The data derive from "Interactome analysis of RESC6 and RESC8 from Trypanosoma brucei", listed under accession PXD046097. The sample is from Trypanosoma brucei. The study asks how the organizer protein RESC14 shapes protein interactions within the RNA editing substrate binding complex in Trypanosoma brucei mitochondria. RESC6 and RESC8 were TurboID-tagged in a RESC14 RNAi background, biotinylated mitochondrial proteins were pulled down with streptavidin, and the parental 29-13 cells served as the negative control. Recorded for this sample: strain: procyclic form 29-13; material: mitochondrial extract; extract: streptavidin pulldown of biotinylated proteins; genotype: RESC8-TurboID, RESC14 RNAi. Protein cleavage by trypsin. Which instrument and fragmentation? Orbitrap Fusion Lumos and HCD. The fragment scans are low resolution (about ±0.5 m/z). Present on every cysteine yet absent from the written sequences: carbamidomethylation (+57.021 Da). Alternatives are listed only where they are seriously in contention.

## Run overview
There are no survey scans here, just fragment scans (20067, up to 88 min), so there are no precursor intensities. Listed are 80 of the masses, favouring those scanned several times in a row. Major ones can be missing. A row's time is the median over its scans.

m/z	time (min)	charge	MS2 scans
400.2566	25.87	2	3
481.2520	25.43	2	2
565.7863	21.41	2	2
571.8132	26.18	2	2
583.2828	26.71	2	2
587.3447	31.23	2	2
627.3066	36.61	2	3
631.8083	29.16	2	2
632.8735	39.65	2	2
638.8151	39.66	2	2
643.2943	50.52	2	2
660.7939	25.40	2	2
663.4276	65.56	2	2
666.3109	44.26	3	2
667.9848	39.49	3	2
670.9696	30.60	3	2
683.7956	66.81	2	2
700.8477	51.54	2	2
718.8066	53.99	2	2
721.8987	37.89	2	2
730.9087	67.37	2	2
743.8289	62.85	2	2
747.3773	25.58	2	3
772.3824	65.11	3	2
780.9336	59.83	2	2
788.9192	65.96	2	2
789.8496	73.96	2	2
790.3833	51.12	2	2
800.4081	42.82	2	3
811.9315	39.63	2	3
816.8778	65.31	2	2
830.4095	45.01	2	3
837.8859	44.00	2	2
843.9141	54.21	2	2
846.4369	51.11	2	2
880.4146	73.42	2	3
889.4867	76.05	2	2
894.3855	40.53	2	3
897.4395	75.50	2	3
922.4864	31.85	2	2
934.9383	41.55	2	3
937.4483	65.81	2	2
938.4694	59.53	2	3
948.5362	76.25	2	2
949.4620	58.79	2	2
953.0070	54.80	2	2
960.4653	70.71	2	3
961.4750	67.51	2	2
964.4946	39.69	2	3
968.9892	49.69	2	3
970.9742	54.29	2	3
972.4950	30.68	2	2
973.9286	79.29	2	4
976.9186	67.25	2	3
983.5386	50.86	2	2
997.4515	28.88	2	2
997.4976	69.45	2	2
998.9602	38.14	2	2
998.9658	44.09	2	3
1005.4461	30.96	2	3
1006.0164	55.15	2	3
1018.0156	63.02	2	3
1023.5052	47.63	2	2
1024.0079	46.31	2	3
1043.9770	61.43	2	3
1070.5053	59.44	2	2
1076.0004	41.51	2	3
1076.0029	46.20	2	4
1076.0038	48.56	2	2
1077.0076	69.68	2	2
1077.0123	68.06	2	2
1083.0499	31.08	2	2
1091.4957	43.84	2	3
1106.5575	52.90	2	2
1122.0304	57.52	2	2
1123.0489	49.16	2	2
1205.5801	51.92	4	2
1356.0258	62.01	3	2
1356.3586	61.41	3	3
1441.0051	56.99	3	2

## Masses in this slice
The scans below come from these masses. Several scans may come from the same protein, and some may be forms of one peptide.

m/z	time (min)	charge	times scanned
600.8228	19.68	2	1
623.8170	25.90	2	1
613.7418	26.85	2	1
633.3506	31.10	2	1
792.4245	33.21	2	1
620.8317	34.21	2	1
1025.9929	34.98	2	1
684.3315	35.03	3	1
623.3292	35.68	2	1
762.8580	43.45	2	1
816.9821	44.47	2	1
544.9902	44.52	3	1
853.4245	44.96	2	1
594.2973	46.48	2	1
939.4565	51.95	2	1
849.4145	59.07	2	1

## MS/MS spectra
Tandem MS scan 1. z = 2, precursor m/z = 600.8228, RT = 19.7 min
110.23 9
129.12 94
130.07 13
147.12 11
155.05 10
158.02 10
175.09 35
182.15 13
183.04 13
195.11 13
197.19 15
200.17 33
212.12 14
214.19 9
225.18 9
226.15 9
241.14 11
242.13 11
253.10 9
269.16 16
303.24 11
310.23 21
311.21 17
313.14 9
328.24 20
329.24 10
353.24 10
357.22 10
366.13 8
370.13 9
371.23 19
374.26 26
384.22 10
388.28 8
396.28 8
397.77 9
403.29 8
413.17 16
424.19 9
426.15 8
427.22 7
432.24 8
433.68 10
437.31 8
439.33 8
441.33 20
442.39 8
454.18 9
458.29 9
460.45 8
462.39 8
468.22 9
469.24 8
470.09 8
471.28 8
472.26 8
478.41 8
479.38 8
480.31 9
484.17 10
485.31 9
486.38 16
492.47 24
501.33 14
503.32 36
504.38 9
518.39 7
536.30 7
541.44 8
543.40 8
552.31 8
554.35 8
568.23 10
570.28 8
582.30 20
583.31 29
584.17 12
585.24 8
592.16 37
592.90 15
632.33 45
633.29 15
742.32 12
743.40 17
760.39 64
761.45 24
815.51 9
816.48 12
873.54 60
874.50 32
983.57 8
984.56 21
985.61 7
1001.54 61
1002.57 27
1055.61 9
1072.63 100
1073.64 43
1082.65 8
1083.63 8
Peptide: KAQLQEEAQR (99%)
From: Uncharacterized protein (Tb08.11J15.490, Q57YM4)
Matched peaks:
| m/z | ion |
|---|---|
| 1072.63 | y9 |
| 760.39 | y6 |
| 1001.54 | y8 |
| 873.54 | y7 |
| 632.33 | y5 |
| 1073.64 | y9 isotope |
| 592.16 | prec-H2O^2+ |
| 503.32 | y4 |
| 175.09 | y1 |
| 200.17 | b2 |
| 874.50 | y7 isotope |
| 1002.57 | y8 isotope |
| 374.26 | y3 |
| 761.45 | y6 isotope |
| 984.56 | y8-NH3 |
| 310.23 | b3-H2O |
| 328.24 | b3 |
| 441.33 | b4 |
| 743.40 | y6-NH3 |
| 633.29 | y5 isotope |
| 501.33 | y8^2+ |
| 182.15 | b2-H2O |
| 303.24 | y2 |
| 357.22 | y3-NH3 |
| 504.38 | y4 isotope |
| 552.31 | b5-NH3 |
| 442.39 | b4 isotope |
| 541.44 | a5 |
| 983.57 | y8-H2O |
| 437.31 | y7^2+ |
| 985.61 | y8-NH3 isotope |

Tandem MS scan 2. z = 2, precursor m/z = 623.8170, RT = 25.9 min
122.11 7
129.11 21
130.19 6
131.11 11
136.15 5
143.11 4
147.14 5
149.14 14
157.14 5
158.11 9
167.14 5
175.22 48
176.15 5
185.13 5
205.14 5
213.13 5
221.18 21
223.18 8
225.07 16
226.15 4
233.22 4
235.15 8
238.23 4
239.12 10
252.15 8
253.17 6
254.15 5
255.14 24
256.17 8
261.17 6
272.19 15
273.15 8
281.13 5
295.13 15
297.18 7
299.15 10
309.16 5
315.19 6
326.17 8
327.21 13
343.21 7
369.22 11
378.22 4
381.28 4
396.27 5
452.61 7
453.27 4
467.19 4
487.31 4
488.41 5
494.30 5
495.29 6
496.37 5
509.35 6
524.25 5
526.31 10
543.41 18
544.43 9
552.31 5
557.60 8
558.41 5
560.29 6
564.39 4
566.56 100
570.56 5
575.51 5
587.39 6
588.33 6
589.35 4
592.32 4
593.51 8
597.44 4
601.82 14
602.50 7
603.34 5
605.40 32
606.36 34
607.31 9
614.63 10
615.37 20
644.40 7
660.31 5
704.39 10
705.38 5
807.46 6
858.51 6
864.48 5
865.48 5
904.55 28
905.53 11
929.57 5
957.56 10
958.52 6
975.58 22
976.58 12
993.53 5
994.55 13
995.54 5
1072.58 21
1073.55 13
Peptide: DRAPYTPGVDR (99%)
From: Uncharacterized protein (Tb08.11J15.490, Q57YM4)
Matched peaks:
| m/z | ion |
|---|---|
| 566.56 | y10^2+ |
| 175.22 | y1 |
| 904.55 | y8 |
| 255.14 | b2-NH3 |
| 975.58 | y9 |
| 1072.58 | b10 |
| 543.41 | y5 |
| 272.19 | b2 |
| 1073.55 | b10 isotope |
| 976.58 | y9 isotope |
| 905.53 | y8 isotope |
| 526.31 | y5-NH3 |
| 704.39 | b6 |
| 957.56 | b9 |
| 158.11 | y1-NH3 |
| 544.43 | y5 isotope |
| 326.17 | b3-NH3 |
| 343.21 | b3 |
| 644.40 | y6 |
| 315.19 | a3 |
| 858.51 | b8 |
| 807.46 | y7 |
| 136.15 | imm. Y |
| 157.14 | y1-H2O |
| 929.57 | a9 |
| 705.38 | b6 isotope |

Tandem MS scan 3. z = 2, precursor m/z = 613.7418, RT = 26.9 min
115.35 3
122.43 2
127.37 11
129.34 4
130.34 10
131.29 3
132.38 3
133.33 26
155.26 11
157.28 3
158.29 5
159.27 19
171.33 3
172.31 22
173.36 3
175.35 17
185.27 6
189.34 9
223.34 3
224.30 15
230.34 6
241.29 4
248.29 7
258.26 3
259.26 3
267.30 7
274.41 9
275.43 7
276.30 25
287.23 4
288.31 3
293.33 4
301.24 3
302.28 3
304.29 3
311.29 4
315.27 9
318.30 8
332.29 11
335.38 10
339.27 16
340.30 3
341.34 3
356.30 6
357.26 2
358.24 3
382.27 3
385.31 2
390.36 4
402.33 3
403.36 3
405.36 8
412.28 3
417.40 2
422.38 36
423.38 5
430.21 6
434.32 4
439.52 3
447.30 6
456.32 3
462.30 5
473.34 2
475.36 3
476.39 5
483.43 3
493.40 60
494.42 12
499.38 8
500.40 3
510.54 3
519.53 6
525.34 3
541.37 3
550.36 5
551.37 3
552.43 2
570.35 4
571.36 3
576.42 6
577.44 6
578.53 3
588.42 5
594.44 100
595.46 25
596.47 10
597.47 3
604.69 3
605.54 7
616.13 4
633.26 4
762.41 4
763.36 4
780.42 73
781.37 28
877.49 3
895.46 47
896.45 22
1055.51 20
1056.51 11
Peptide: GNCDWTASCR (99%)
From: Voltage-dependent anion-selective channel (25N14.5, Q586M2)
Matched peaks:
| m/z | ion |
|---|---|
| 594.44 | y5 |
| 780.42 | y6 |
| 493.40 | y4 |
| 895.46 | y7 |
| 422.38 | y3 |
| 781.37 | y6 isotope |
| 595.46 | y5 isotope |
| 896.45 | y7 isotope |
| 172.31 | b2 |
| 1055.51 | y8 |
| 159.27 | imm. W |
| 175.35 | y1 |
| 494.42 | y4 isotope |
| 332.29 | b3 |
| 155.26 | b2-NH3 |
| 1056.51 | y8 isotope |
| 335.38 | y2 |
| 315.27 | b3-NH3 |
| 405.36 | y3-NH3 |
| 318.30 | y2-NH3 |
| 447.30 | b4 |
| 430.21 | b4-NH3 |
| 423.38 | y3 isotope |
| 158.29 | y1-NH3 |
| 476.39 | y4-NH3 |
| 633.26 | b5 |
| 877.49 | y7-H2O |
| 157.28 | y1-H2O |
| 475.36 | y4-H2O |
| 304.29 | a3 |

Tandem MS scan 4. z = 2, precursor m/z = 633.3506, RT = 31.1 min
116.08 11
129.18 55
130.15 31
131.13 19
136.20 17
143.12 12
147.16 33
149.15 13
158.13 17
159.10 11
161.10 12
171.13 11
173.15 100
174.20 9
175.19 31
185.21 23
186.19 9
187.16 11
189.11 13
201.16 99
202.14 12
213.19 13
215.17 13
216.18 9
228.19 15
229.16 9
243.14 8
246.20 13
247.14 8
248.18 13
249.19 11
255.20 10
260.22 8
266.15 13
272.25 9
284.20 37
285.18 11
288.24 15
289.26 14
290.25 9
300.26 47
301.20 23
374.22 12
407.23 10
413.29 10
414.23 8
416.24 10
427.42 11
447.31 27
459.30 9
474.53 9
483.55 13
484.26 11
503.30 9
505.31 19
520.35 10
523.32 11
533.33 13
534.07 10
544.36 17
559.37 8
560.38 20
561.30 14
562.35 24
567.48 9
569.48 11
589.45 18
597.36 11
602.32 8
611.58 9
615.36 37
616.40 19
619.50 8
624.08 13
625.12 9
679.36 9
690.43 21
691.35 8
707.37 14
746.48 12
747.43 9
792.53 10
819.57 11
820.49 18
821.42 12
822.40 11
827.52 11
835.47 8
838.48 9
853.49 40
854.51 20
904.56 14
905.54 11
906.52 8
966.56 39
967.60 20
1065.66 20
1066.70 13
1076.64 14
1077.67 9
Peptide: SLVLYKDYHK (99%)
From: Voltage-dependent anion-selective channel (25N14.5, Q586M2)
Matched peaks:
| m/z | ion |
|---|---|
| 173.15 | a2 |
| 201.16 | b2 |
| 129.18 | y1-H2O |
| 300.26 | b3 |
| 853.49 | y6 |
| 966.56 | y7 |
| 284.20 | y2 |
| 147.16 | y1 |
| 447.31 | y3 |
| 562.35 | y4 |
| 690.43 | y5 |
| 854.51 | y6 isotope |
| 967.60 | y7 isotope |
| 1065.66 | y8 |
| 136.20 | imm. Y |
| 544.36 | y4-H2O |
| 533.33 | y8^2+ |
| 1066.70 | y8 isotope |
| 427.42 | y6^2+ |
| 819.57 | b7 |
| 413.29 | b4 |
| 272.25 | a3 |
| 835.47 | y6-H2O |
| 691.35 | y5 isotope |
| 559.37 | b5-NH3 |

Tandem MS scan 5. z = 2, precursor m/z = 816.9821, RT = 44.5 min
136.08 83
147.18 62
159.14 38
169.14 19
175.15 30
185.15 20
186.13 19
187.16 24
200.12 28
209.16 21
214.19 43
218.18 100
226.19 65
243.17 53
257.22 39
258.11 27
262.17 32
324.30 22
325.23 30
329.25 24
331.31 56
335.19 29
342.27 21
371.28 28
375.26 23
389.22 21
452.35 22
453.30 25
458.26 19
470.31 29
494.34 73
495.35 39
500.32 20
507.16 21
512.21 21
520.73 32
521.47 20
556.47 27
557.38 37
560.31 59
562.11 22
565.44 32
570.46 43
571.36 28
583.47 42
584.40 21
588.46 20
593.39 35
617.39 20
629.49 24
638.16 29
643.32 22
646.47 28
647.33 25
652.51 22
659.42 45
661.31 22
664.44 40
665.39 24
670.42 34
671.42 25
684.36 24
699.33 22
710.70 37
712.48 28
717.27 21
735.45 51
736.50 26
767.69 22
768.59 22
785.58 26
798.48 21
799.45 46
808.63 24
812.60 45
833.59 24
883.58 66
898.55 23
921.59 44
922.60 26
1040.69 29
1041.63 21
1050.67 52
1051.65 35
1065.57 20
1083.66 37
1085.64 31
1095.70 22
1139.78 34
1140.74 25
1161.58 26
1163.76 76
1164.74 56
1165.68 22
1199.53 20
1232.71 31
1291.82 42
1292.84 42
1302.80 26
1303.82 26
Peptide: VNKKLEWAAVYIAK (99%)
From: Voltage-dependent anion-selective channel (25N14.5, Q586M2)
Matched peaks:
| m/z | ion |
|---|---|
| 218.18 | y2 |
| 136.08 | imm. Y |
| 1163.76 | y10 |
| 494.34 | y4 |
| 147.18 | y1 |
| 331.31 | y3 |
| 1164.74 | y10 isotope |
| 1050.67 | y9 |
| 735.45 | y7 |
| 921.59 | y8 |
| 214.19 | b2 |
| 583.47 | b5 |
| 1292.84 | y11 isotope |
| 1291.82 | y11 |
| 664.44 | y6 |
| 159.14 | imm. W |
| 710.70 | y12^2+ |
| 1051.65 | y9 isotope |
| 593.39 | y5 |
| 1139.78 | b10 |
| 565.44 | b5-H2O |
| 325.23 | b3-NH3 |
| 470.31 | b4 |
| 1040.69 | b9 |
| 712.48 | b6 |
| 646.47 | y6-H2O or y11^2+ |
| 200.12 | y2-H2O |
| 1303.82 | b11 isotope |
| 1302.80 | b11 |
| 736.50 | y7 isotope |
| 922.60 | y8 isotope |
| 453.30 | b4-NH3 |
| 1140.74 | b10 isotope |
| 898.55 | b7 |
| 324.30 | b3-H2O |
| 452.35 | b4-H2O |
| 767.69 | y13^2+ |
| 1041.63 | b9 isotope |
| 342.27 | b3 |
| 584.40 | b5 isotope |

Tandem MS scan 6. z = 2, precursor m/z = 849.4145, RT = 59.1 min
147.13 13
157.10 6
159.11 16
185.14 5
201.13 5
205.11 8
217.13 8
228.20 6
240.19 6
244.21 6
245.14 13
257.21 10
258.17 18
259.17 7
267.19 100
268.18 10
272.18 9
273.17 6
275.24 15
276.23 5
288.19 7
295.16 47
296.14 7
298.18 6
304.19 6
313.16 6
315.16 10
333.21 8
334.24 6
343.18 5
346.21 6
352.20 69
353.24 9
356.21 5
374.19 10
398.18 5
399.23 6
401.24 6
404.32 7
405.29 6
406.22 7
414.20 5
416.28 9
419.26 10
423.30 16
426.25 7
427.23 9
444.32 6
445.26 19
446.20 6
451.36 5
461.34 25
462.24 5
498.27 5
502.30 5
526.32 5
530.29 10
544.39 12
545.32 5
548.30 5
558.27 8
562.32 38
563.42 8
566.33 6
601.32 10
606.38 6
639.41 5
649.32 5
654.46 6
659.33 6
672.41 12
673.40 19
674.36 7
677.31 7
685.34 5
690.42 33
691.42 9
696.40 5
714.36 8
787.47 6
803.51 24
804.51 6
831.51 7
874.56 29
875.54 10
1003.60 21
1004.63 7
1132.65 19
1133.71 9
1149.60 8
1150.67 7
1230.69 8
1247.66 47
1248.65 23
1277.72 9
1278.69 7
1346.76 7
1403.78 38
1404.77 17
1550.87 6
Peptide: FFGVDEEAIQTWQK (99%)
From: 4-hydroxybenzoate polyprenyltransferase, mitochondrial (Tb11.01.1130, Q383Z3)
Matched peaks:
| m/z | ion |
|---|---|
| 267.19 | a2 |
| 352.20 | b3 |
| 295.16 | b2 |
| 1247.66 | y10 |
| 562.32 | y4 |
| 1403.78 | y12 |
| 690.42 | y5 |
| 874.56 | y7 |
| 461.34 | y3 |
| 803.51 | y6 |
| 1248.65 | y10 isotope |
| 1003.60 | y8 |
| 673.40 | y5-NH3 |
| 1132.65 | y9 |
| 258.17 | y2-NH3 |
| 1404.77 | y12 isotope |
| 423.30 | a4 |
| 159.11 | imm. W |
| 275.24 | y2 |
| 147.13 | y1 |
| 544.39 | y4-H2O |
| 672.41 | y5-H2O |
| 257.21 | y2-H2O |
| 875.54 | y7 isotope |
| 691.42 | y5 isotope |
| 353.24 | b3 isotope |
| 1133.71 | y9 isotope |
| 563.42 | y4 isotope |
| 1230.69 | y10-NH3 |
| 674.36 | y5-NH3 isotope |
| 1004.63 | y8 isotope |
| 1346.76 | y11 |
| 677.31 | b6-H2O |
| 804.51 | y6 isotope |
| 1550.87 | y13 |
| 566.33 | b5 |
| 444.32 | y3-NH3 |
| 502.30 | y8^2+ |
| 548.30 | b5-H2O |
| 462.24 | y3 isotope |
| 451.36 | b4 |

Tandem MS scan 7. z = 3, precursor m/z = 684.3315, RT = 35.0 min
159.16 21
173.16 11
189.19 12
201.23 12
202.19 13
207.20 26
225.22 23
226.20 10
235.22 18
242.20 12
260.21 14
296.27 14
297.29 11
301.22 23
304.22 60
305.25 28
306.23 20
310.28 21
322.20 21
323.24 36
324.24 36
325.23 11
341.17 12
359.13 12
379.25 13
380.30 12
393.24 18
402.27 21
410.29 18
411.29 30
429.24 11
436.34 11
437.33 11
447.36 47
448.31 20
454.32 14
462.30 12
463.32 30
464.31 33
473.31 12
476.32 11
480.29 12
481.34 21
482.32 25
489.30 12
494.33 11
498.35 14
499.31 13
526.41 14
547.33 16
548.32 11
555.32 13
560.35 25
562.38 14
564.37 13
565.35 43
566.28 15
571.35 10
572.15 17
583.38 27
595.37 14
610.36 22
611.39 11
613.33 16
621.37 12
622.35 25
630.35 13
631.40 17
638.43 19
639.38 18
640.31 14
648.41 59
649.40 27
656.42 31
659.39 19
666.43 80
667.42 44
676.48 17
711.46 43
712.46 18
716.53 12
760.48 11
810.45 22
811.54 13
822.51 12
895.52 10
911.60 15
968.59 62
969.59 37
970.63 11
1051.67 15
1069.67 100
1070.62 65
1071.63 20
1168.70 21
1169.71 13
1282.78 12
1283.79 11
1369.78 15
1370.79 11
Peptide: GTYATSTSNVTGTVTYHYK (99%)
From: Voltage-dependent anion-selective channel (25N14.5, Q586M2)
Matched peaks:
| m/z | ion |
|---|---|
| 1069.67 | y9 |
| 1070.62 | y9 isotope |
| 968.59 | y8 |
| 304.22 | b3-H2O |
| 447.36 | y3 |
| 711.46 | y5 |
| 969.59 | y8 isotope |
| 610.36 | y4 |
| 810.45 | y6 |
| 322.20 | b3 |
| 159.16 | b2 |
| 310.28 | y2 |
| 1168.70 | y10 |
| 712.46 | y5 isotope |
| 393.24 | b4 |
| 1369.78 | y12 |
| 911.60 | y7 |
| 811.54 | y6 isotope |
| 1169.71 | y10 isotope |
| 1282.78 | y11 |
| 621.37 | b13^2+ |
| 611.39 | y4 isotope |
| 1283.79 | y11 isotope |
| 494.33 | b5 |
| 476.32 | b5-H2O |
| 1370.79 | y12 isotope |

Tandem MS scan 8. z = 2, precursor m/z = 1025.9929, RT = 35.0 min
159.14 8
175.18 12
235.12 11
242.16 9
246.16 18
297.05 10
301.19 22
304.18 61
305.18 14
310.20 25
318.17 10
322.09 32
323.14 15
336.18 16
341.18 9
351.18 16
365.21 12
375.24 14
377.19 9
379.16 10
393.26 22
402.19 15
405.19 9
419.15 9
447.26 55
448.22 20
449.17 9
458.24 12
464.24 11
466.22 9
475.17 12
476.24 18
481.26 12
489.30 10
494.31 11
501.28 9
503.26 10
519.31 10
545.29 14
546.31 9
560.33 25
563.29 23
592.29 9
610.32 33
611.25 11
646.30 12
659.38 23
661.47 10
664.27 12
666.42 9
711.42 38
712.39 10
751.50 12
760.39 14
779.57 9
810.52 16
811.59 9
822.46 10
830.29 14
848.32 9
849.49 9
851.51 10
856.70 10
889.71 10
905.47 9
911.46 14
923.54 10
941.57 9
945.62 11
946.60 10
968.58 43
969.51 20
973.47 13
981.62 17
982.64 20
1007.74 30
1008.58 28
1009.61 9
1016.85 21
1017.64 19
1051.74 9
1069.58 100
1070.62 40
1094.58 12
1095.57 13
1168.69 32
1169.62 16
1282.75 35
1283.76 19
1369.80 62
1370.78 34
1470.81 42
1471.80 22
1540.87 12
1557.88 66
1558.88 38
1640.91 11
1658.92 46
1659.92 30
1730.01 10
Same neutral mass as scan 7, at another charge and at about the same time. The peaks in common include that scan's y5, y6, y7, y8, y9, y10, y11 and y12.
Peptide: GTYATSTSNVTGTVTYHYK (99%)
From: Voltage-dependent anion-selective channel (25N14.5, Q586M2)
Matched peaks:
| m/z | ion |
|---|---|
| 1069.58 | y9 |
| 1557.88 | y14 |
| 1369.80 | y12 |
| 304.18 | b3-H2O |
| 447.26 | y3 |
| 1658.92 | y15 |
| 968.58 | y8 |
| 1470.81 | y13 |
| 1070.62 | y9 isotope |
| 1558.88 | y14 isotope |
| 711.42 | y5 |
| 1282.75 | y11 |
| 1370.78 | y12 isotope |
| 610.32 | y4 |
| 1168.69 | y10 |
| 322.09 | b3 |
| 1659.92 | y15 isotope |
| 310.20 | y2 |
| 563.29 | b6-H2O |
| 1471.80 | y13 isotope |
| 393.26 | b4 |
| 969.51 | y8 isotope |
| 448.22 | y3 isotope |
| 982.64 | b10 |
| 1283.76 | y11 isotope |
| 476.24 | b5-H2O |
| 810.52 | y6 |
| 1169.62 | y10 isotope |
| 375.24 | b4-H2O |
| 911.46 | y7 |
| 664.27 | b7-H2O |
| 751.50 | b8-H2O |
| 365.21 | a4 |
| 1640.91 | y15-H2O |
| 611.25 | y4 isotope |
| 494.31 | b5 |
| 1730.01 | y16 |
| 712.39 | y5 isotope |
| 779.57 | y14^2+ |
| 466.22 | a5 |
| 592.29 | y4-H2O |
| 811.59 | y6 isotope |
| 159.14 | b2 |

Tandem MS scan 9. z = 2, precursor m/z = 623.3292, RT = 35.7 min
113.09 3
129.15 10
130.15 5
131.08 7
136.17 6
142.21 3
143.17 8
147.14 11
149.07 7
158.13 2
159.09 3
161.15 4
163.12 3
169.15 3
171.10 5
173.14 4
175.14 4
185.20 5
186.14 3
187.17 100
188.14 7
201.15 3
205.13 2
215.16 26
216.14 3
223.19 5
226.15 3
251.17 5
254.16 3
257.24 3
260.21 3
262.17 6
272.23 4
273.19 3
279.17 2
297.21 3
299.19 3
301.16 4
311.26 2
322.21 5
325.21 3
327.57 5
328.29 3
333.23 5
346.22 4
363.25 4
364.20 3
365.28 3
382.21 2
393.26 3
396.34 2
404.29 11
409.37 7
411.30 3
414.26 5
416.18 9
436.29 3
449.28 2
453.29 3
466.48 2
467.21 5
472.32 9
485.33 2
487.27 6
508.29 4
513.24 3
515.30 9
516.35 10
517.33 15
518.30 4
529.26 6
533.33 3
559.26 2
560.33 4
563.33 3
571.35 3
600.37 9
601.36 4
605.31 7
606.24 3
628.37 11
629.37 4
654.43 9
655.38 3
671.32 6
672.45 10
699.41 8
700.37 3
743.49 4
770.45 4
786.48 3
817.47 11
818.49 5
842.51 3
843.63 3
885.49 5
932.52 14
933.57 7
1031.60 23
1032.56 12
Peptide: TIVDYHLAADK (99%)
From: Uncharacterized protein (Tb09.211.1360, Q38E19)
Matched peaks:
| m/z | ion |
|---|---|
| 187.17 | a2 |
| 215.16 | b2 |
| 1031.60 | y9 |
| 517.33 | y5 |
| 932.52 | y8 |
| 1032.56 | y9 isotope |
| 404.29 | y4 |
| 147.14 | y1 |
| 817.47 | y7 |
| 129.15 | y1-H2O |
| 516.35 | y9^2+ |
| 654.43 | y6 |
| 933.57 | y8 isotope |
| 136.17 | imm. Y |
| 262.17 | y2 |
| 818.49 | y7 isotope |
| 333.23 | y3 |
| 518.30 | y5 isotope |
| 411.30 | b4-H2O |
| 842.51 | b7 |
| 655.38 | y6 isotope |

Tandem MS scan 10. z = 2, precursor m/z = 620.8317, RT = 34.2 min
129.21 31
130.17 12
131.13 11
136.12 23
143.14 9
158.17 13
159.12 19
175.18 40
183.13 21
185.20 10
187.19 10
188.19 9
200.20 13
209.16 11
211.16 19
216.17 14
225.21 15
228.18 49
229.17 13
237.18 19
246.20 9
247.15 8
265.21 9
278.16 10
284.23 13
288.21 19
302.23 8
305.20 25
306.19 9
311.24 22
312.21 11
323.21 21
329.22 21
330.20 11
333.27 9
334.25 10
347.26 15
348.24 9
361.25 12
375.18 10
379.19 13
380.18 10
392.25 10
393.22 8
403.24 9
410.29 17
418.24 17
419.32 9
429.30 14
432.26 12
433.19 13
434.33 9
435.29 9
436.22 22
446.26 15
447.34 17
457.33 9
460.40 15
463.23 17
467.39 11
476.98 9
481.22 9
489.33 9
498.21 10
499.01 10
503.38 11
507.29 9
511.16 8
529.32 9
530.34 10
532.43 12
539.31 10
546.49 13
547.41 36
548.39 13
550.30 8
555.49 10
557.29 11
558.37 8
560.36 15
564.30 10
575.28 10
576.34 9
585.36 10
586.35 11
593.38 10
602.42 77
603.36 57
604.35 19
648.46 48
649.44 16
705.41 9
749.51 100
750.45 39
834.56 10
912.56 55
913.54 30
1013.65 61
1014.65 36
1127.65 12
Peptide: LNTYTTSITAR (99%)
From: Voltage-dependent anion-selective channel (25N14.5, Q586M2)
Matched peaks:
| m/z | ion |
|---|---|
| 749.51 | y7 |
| 1013.65 | y9 |
| 912.56 | y8 |
| 228.18 | b2 |
| 648.46 | y6 |
| 175.18 | y1 |
| 750.45 | y7 isotope |
| 1014.65 | y9 isotope |
| 547.41 | y5 |
| 913.54 | y8 isotope |
| 136.12 | imm. Y |
| 311.24 | b3-H2O |
| 329.22 | b3 |
| 211.16 | b2-NH3 |
| 649.44 | y6 isotope |
| 460.40 | y4 |
| 347.26 | y3 |
| 548.39 | y5 isotope |
| 200.20 | a2 |
| 158.17 | y1-NH3 |
| 1127.65 | y10 |
| 593.38 | b5 |
| 530.34 | y5-NH3 |
| 246.20 | y2 |
| 507.29 | y9^2+ |

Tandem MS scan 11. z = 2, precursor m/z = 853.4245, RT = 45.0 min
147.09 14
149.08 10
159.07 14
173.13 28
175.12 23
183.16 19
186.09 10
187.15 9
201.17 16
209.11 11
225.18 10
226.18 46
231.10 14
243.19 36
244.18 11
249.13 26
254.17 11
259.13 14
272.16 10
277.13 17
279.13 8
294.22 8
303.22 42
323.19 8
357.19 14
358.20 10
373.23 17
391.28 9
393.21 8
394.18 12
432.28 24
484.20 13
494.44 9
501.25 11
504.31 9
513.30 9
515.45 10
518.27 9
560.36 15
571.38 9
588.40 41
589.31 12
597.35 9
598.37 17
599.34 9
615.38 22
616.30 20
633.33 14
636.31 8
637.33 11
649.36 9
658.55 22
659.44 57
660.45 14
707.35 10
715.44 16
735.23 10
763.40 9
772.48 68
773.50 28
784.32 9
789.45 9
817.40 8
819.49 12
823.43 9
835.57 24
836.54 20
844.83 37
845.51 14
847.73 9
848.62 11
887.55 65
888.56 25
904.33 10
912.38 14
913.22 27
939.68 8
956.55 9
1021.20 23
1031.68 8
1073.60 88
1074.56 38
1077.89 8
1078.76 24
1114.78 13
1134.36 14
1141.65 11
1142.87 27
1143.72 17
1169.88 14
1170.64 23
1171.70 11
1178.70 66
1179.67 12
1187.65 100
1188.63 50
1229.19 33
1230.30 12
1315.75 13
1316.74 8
Peptide: EFNKNWDLAGVEQR (99%)
From: Uncharacterized protein (Tb10.70.3010, Q38BH6)
Matched peaks:
| m/z | ion |
|---|---|
| 1187.65 | y10 |
| 1073.60 | y9 |
| 772.48 | y7 |
| 887.55 | y8 |
| 659.44 | y6 |
| 1188.63 | y10 isotope |
| 303.22 | y2 |
| 588.40 | y5 |
| 1074.56 | y9 isotope |
| 844.83 | prec-H2O^2+ |
| 773.50 | y7 isotope |
| 249.13 | a2 |
| 888.56 | y8 isotope |
| 432.28 | y3 |
| 175.12 | y1 |
| 1170.64 | y10-NH3 |
| 658.55 | y11^2+ |
| 615.38 | b5-H2O |
| 373.23 | b3-H2O |
| 277.13 | b2 |
| 715.44 | y12^2+ |
| 633.33 | b5 |
| 660.45 | y6 isotope |
| 159.07 | imm. W |
| 259.13 | b2-H2O |
| 1315.75 | y11 |
| 589.31 | y5 isotope |
| 819.49 | b6 |
| 1171.70 | y10-NH3 isotope |
| 501.25 | b4-H2O |
| 391.28 | b3 |
| 513.30 | y4-H2O |
| 571.38 | y5-NH3 |
| 1316.74 | y11 isotope |

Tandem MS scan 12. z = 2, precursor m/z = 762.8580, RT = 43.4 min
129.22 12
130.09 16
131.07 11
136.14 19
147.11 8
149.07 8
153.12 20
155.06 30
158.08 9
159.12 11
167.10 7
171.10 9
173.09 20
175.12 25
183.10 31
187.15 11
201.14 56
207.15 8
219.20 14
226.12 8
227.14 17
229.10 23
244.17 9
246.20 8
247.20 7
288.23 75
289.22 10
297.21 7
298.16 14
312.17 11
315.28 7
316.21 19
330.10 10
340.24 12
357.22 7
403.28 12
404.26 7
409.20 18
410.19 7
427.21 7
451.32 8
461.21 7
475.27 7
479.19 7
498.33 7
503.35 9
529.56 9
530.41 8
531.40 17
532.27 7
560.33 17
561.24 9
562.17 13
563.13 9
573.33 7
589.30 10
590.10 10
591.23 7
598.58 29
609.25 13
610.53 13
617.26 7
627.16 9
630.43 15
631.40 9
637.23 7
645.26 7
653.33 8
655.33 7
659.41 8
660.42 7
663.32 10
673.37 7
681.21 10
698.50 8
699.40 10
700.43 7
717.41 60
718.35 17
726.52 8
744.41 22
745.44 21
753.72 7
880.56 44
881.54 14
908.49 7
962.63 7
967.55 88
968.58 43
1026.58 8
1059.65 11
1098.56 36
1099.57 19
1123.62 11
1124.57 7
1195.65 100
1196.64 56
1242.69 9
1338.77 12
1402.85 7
Peptide: EAEPMSYSVQDIR (99%)
From: 4-hydroxybenzoate polyprenyltransferase, mitochondrial (Tb11.01.1130, Q383Z3)
Matched peaks:
| m/z | ion |
|---|---|
| 1195.65 | y10 |
| 967.55 | y8 |
| 288.23 | y2 |
| 717.41 | y6 |
| 1196.64 | y10 isotope |
| 201.14 | b2 |
| 880.56 | y7 |
| 968.58 | y8 isotope |
| 1098.56 | y9 |
| 183.10 | b2-H2O |
| 598.58 | y10^2+ |
| 175.12 | y1 |
| 173.09 | a2 |
| 1099.57 | y9 isotope |
| 136.14 | imm. Y |
| 409.20 | b4-H2O |
| 718.35 | y6 isotope |
| 531.40 | y4 |
| 630.43 | y5 |
| 881.54 | y7 isotope |
| 403.28 | y3 |
| 312.17 | b3-H2O |
| 330.10 | b3 |
| 699.40 | y6-H2O |
| 698.50 | y12^2+ |
| 617.26 | a6 |
| 427.21 | b4 |
| 475.27 | y8-H2O^2+ |
| 645.26 | b6 |
| 532.27 | y4 isotope |

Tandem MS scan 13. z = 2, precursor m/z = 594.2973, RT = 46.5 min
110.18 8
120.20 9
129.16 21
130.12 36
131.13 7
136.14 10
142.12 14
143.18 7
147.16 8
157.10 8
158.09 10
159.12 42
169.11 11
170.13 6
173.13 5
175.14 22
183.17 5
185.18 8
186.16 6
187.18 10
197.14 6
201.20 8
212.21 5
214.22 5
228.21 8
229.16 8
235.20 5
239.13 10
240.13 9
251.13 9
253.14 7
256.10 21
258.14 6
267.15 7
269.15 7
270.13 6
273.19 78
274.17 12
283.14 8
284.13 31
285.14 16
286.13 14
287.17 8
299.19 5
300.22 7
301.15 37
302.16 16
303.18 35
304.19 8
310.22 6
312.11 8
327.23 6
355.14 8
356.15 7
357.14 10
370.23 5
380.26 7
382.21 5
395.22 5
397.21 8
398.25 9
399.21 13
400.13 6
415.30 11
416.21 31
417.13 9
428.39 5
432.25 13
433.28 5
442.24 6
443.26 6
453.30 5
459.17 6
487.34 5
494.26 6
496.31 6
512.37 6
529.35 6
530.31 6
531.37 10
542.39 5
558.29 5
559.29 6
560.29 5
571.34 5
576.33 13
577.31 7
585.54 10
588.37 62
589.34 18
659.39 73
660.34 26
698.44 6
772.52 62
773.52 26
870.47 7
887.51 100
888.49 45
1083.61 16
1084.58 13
Against scan 11, this peptide measures about 518.25 Da lighter. Recurring here: scan 11's y1, y2, y3, y5, y6, y7 and y8. Moved by the same mass: scan 11's b6 to 301.15 (b2 here).
Peptide: NWDLAGVEQR (99%)
From: Uncharacterized protein (Tb10.70.3010, Q38BH6)
Matched peaks:
| m/z | ion |
|---|---|
| 887.51 | y8 |
| 273.19 | a2 |
| 659.39 | y6 |
| 588.37 | y5 |
| 772.52 | y7 |
| 888.49 | y8 isotope |
| 159.12 | imm. W |
| 301.15 | b2 |
| 303.18 | y2 |
| 416.21 | b3 |
| 284.13 | b2-NH3 |
| 773.52 | y7 isotope |
| 660.34 | y6 isotope |
| 175.14 | y1 |
| 589.34 | y5 isotope |
| 432.25 | y3 |
| 399.21 | b3-NH3 |
| 415.30 | y3-NH3 |
| 531.37 | y4 |
| 585.54 | prec-H2O^2+ |
| 158.09 | y1-NH3 |
| 417.13 | b3 isotope |
| 398.25 | b3-H2O |
| 157.10 | y1-H2O |
| 283.14 | b2-H2O |
| 870.47 | y8-NH3 |
| 512.37 | b4-NH3 |
| 529.35 | b4 |
| 433.28 | y3 isotope |
| 571.34 | y5-NH3 |

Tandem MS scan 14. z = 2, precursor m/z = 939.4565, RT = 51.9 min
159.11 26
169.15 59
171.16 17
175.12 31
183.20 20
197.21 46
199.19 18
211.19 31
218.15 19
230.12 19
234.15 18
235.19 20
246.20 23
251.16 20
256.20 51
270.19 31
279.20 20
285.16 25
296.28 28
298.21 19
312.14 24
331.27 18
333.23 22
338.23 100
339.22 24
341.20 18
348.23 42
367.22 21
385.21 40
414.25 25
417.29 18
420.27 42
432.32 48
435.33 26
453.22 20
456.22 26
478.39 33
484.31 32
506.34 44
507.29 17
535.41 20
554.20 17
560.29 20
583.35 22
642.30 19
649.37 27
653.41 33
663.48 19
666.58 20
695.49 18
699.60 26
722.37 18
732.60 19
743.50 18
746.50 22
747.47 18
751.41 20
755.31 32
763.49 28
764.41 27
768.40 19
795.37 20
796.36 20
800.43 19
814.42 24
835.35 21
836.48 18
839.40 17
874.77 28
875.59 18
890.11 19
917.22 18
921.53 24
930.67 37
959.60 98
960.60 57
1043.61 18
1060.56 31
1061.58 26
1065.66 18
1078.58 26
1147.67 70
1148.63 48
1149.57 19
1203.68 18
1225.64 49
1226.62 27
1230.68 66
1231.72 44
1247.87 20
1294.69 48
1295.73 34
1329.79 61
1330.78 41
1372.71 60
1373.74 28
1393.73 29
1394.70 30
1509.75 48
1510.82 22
Peptide: AALLHFFNEADNDSSVK (99%)
From: Enoyl-CoA hydratase/Enoyl-CoA isomerase/3-hydroxyacyl-CoA dehydrogenase, putative (28H13.415, Q586V7)
Matched peaks:
| m/z | ion |
|---|---|
| 1372.71 | y12 |
| 256.20 | b3 |
| 1225.64 | y11 |
| 1509.75 | y13 |
| 506.34 | b5 |
| 420.27 | y4 |
| 930.67 | prec-H2O^2+ |
| 653.41 | b6 |
| 478.39 | a5 |
| 755.31 | y13^2+ |
| 1373.74 | y12 isotope |
| 1226.62 | y11 isotope |
| 764.41 | y7 |
| 649.37 | y6 |
| 1078.58 | y10 |
| 246.20 | y2 |
| 333.23 | y3 |
| 1510.82 | y13 isotope |
| 835.35 | y8 |
| 535.41 | y5 |
| 800.43 | b7 |
| 1043.61 | b9 |
| 341.20 | a4 |
| 507.29 | b5 isotope |

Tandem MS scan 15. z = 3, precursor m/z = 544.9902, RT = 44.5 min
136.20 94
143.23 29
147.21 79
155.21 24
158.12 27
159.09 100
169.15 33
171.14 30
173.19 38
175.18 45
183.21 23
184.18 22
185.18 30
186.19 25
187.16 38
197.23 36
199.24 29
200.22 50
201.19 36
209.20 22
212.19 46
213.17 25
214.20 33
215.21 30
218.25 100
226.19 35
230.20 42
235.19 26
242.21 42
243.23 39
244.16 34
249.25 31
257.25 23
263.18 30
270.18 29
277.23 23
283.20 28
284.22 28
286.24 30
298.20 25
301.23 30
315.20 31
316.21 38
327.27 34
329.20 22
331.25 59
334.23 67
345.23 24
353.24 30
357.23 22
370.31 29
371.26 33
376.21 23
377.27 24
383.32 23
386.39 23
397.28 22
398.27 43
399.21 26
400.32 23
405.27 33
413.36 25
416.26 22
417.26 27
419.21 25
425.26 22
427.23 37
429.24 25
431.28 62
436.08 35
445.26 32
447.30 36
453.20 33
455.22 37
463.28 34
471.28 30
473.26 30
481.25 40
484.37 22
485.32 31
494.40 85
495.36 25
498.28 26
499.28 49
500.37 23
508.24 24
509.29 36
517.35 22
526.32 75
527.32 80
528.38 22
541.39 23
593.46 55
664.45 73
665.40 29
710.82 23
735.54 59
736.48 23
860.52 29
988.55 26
The same neutral mass as scan 5, in a different charge state and at about the same time. Recurring here: scan 5's y1, y2, y3, y4, y5, y6, y7 and y12^2+.
Peptide: VNKKLEWAAVYIAK (99%)
From: Voltage-dependent anion-selective channel (25N14.5, Q586M2)
Matched peaks:
| m/z | ion |
|---|---|
| 159.09 | imm. W |
| 218.25 | y2 |
| 136.20 | imm. Y |
| 494.40 | y4 |
| 147.21 | y1 |
| 664.45 | y6 |
| 735.54 | y7 |
| 331.25 | y3 |
| 593.46 | y5 |
| 200.22 | y2-H2O |
| 214.20 | b2 |
| 485.32 | b8^2+ |
| 665.40 | y6 isotope |
| 495.36 | y4 isotope |
| 710.82 | y12^2+ |
| 736.48 | y7 isotope |

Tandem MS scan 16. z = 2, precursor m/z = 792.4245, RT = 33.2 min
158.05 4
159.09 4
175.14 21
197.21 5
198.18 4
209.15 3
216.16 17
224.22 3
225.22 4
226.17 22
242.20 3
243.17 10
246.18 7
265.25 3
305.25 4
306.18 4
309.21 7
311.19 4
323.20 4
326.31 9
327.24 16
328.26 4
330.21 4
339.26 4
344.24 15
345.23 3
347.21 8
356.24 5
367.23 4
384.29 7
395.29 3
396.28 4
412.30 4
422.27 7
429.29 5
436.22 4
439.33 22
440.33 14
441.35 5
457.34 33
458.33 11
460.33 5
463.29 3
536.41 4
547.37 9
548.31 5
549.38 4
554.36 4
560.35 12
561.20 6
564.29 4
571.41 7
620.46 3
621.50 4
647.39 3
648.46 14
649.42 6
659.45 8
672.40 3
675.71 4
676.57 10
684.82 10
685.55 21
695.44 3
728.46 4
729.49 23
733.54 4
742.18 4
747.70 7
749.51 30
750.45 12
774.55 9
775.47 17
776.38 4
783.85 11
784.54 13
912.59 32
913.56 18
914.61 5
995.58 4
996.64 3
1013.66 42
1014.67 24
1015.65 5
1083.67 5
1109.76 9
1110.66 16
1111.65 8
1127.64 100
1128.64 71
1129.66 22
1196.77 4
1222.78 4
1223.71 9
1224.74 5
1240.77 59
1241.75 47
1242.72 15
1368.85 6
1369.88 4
Compared with scan 10, the neutral mass is about 343.19 Da heavier. Recurring here: scan 10's y3, y4, y5, y6, y7, y8, y9 and y10. Moved by the same mass: that scan's b2 to 571.41 (b5 here), b3 to 672.40 (b6 here).
Peptide: TNKLNTYTTSITAR (99%)
From: Voltage-dependent anion-selective channel (25N14.5, Q586M2)
Matched peaks:
| m/z | ion |
|---|---|
| 1127.64 | y10 |
| 1128.64 | y10 isotope |
| 1240.77 | y11 |
| 1241.75 | y11 isotope |
| 1013.66 | y9 |
| 457.34 | b4 |
| 912.59 | y8 |
| 749.51 | y7 |
| 1014.67 | y9 isotope |
| 439.33 | b4-H2O |
| 175.14 | y1 |
| 913.56 | y8 isotope |
| 216.16 | b2 |
| 327.24 | b3-NH3 |
| 1110.66 | y10-NH3 |
| 344.24 | b3 |
| 648.46 | y6 |
| 750.45 | y7 isotope |
| 458.33 | b4 isotope |
| 1223.71 | y11-NH3 |
| 326.31 | b3-H2O |
| 547.37 | y5 |
| 1111.65 | y10-NH3 isotope |
| 347.21 | y3 |
| 246.18 | y2 |
| 571.41 | b5 |
| 1368.85 | y12 |
| 649.42 | y6 isotope |
| 429.29 | a4 |
| 1224.74 | y11-NH3 isotope |
| 460.33 | y4 |
| 995.58 | y9-H2O |
| 1222.78 | y11-H2O |
| 554.36 | b5-NH3 |
| 1369.88 | y12 isotope |
| 330.21 | y3-NH3 |
| 672.40 | b6 |

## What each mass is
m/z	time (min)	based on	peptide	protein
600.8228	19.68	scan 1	KAQLQEEAQR	Tb08.11J15.490
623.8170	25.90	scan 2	DRAPYTPGVDR	Tb08.11J15.490
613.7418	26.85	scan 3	GNCDWTASCR	25N14.5
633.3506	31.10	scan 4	SLVLYKDYHK	25N14.5
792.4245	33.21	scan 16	TNKLNTYTTSITAR	25N14.5
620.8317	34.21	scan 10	LNTYTTSITAR	25N14.5
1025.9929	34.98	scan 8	GTYATSTSNVTGTVTYHYK	25N14.5
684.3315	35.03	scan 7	GTYATSTSNVTGTVTYHYK	25N14.5
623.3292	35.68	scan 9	TIVDYHLAADK	Uncharacterized protein (Q38E19)
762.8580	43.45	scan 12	EAEPMSYSVQDIR	4-hydroxybenzoate polyprenyltransferase, mitochondrial (Q383Z3)
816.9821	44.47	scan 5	VNKKLEWAAVYIAK	25N14.5
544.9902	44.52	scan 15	VNKKLEWAAVYIAK	25N14.5
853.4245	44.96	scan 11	EFNKNWDLAGVEQR	Uncharacterized protein (Q38BH6)
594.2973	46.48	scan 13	NWDLAGVEQR	Uncharacterized protein (Q38BH6)
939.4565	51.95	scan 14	AALLHFFNEADNDSSVK	28H13.415
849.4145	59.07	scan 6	FFGVDEEAIQTWQK	4-hydroxybenzoate polyprenyltransferase, mitochondrial (Q383Z3)

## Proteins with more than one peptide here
- Scans 1 and 2: 2 peptides of Uncharacterized protein (Tb08.11J15.490, Q57YM4). These scans cover residues 57-66 and 134-144 of its 329 residues.
- Scans 3, 4, 5, 7, 8, 10, 15 and 16: 6 peptides of Voltage-dependent anion-selective channel (25N14.5, Q586M2). These scans cover residues 7-16, 74-92, 155-164, 176-189 and 233-246 of its 270 residues.
- Scans 6 and 12: 2 peptides of 4-hydroxybenzoate polyprenyltransferase, mitochondrial (Tb11.01.1130, Q383Z3). These scans cover residues 402-414 and 460-473 of its 490 residues.
- Scans 11 and 13: 2 peptides of Uncharacterized protein (Tb10.70.3010, Q38BH6). These scans cover residues 48-61 of its 120 residues.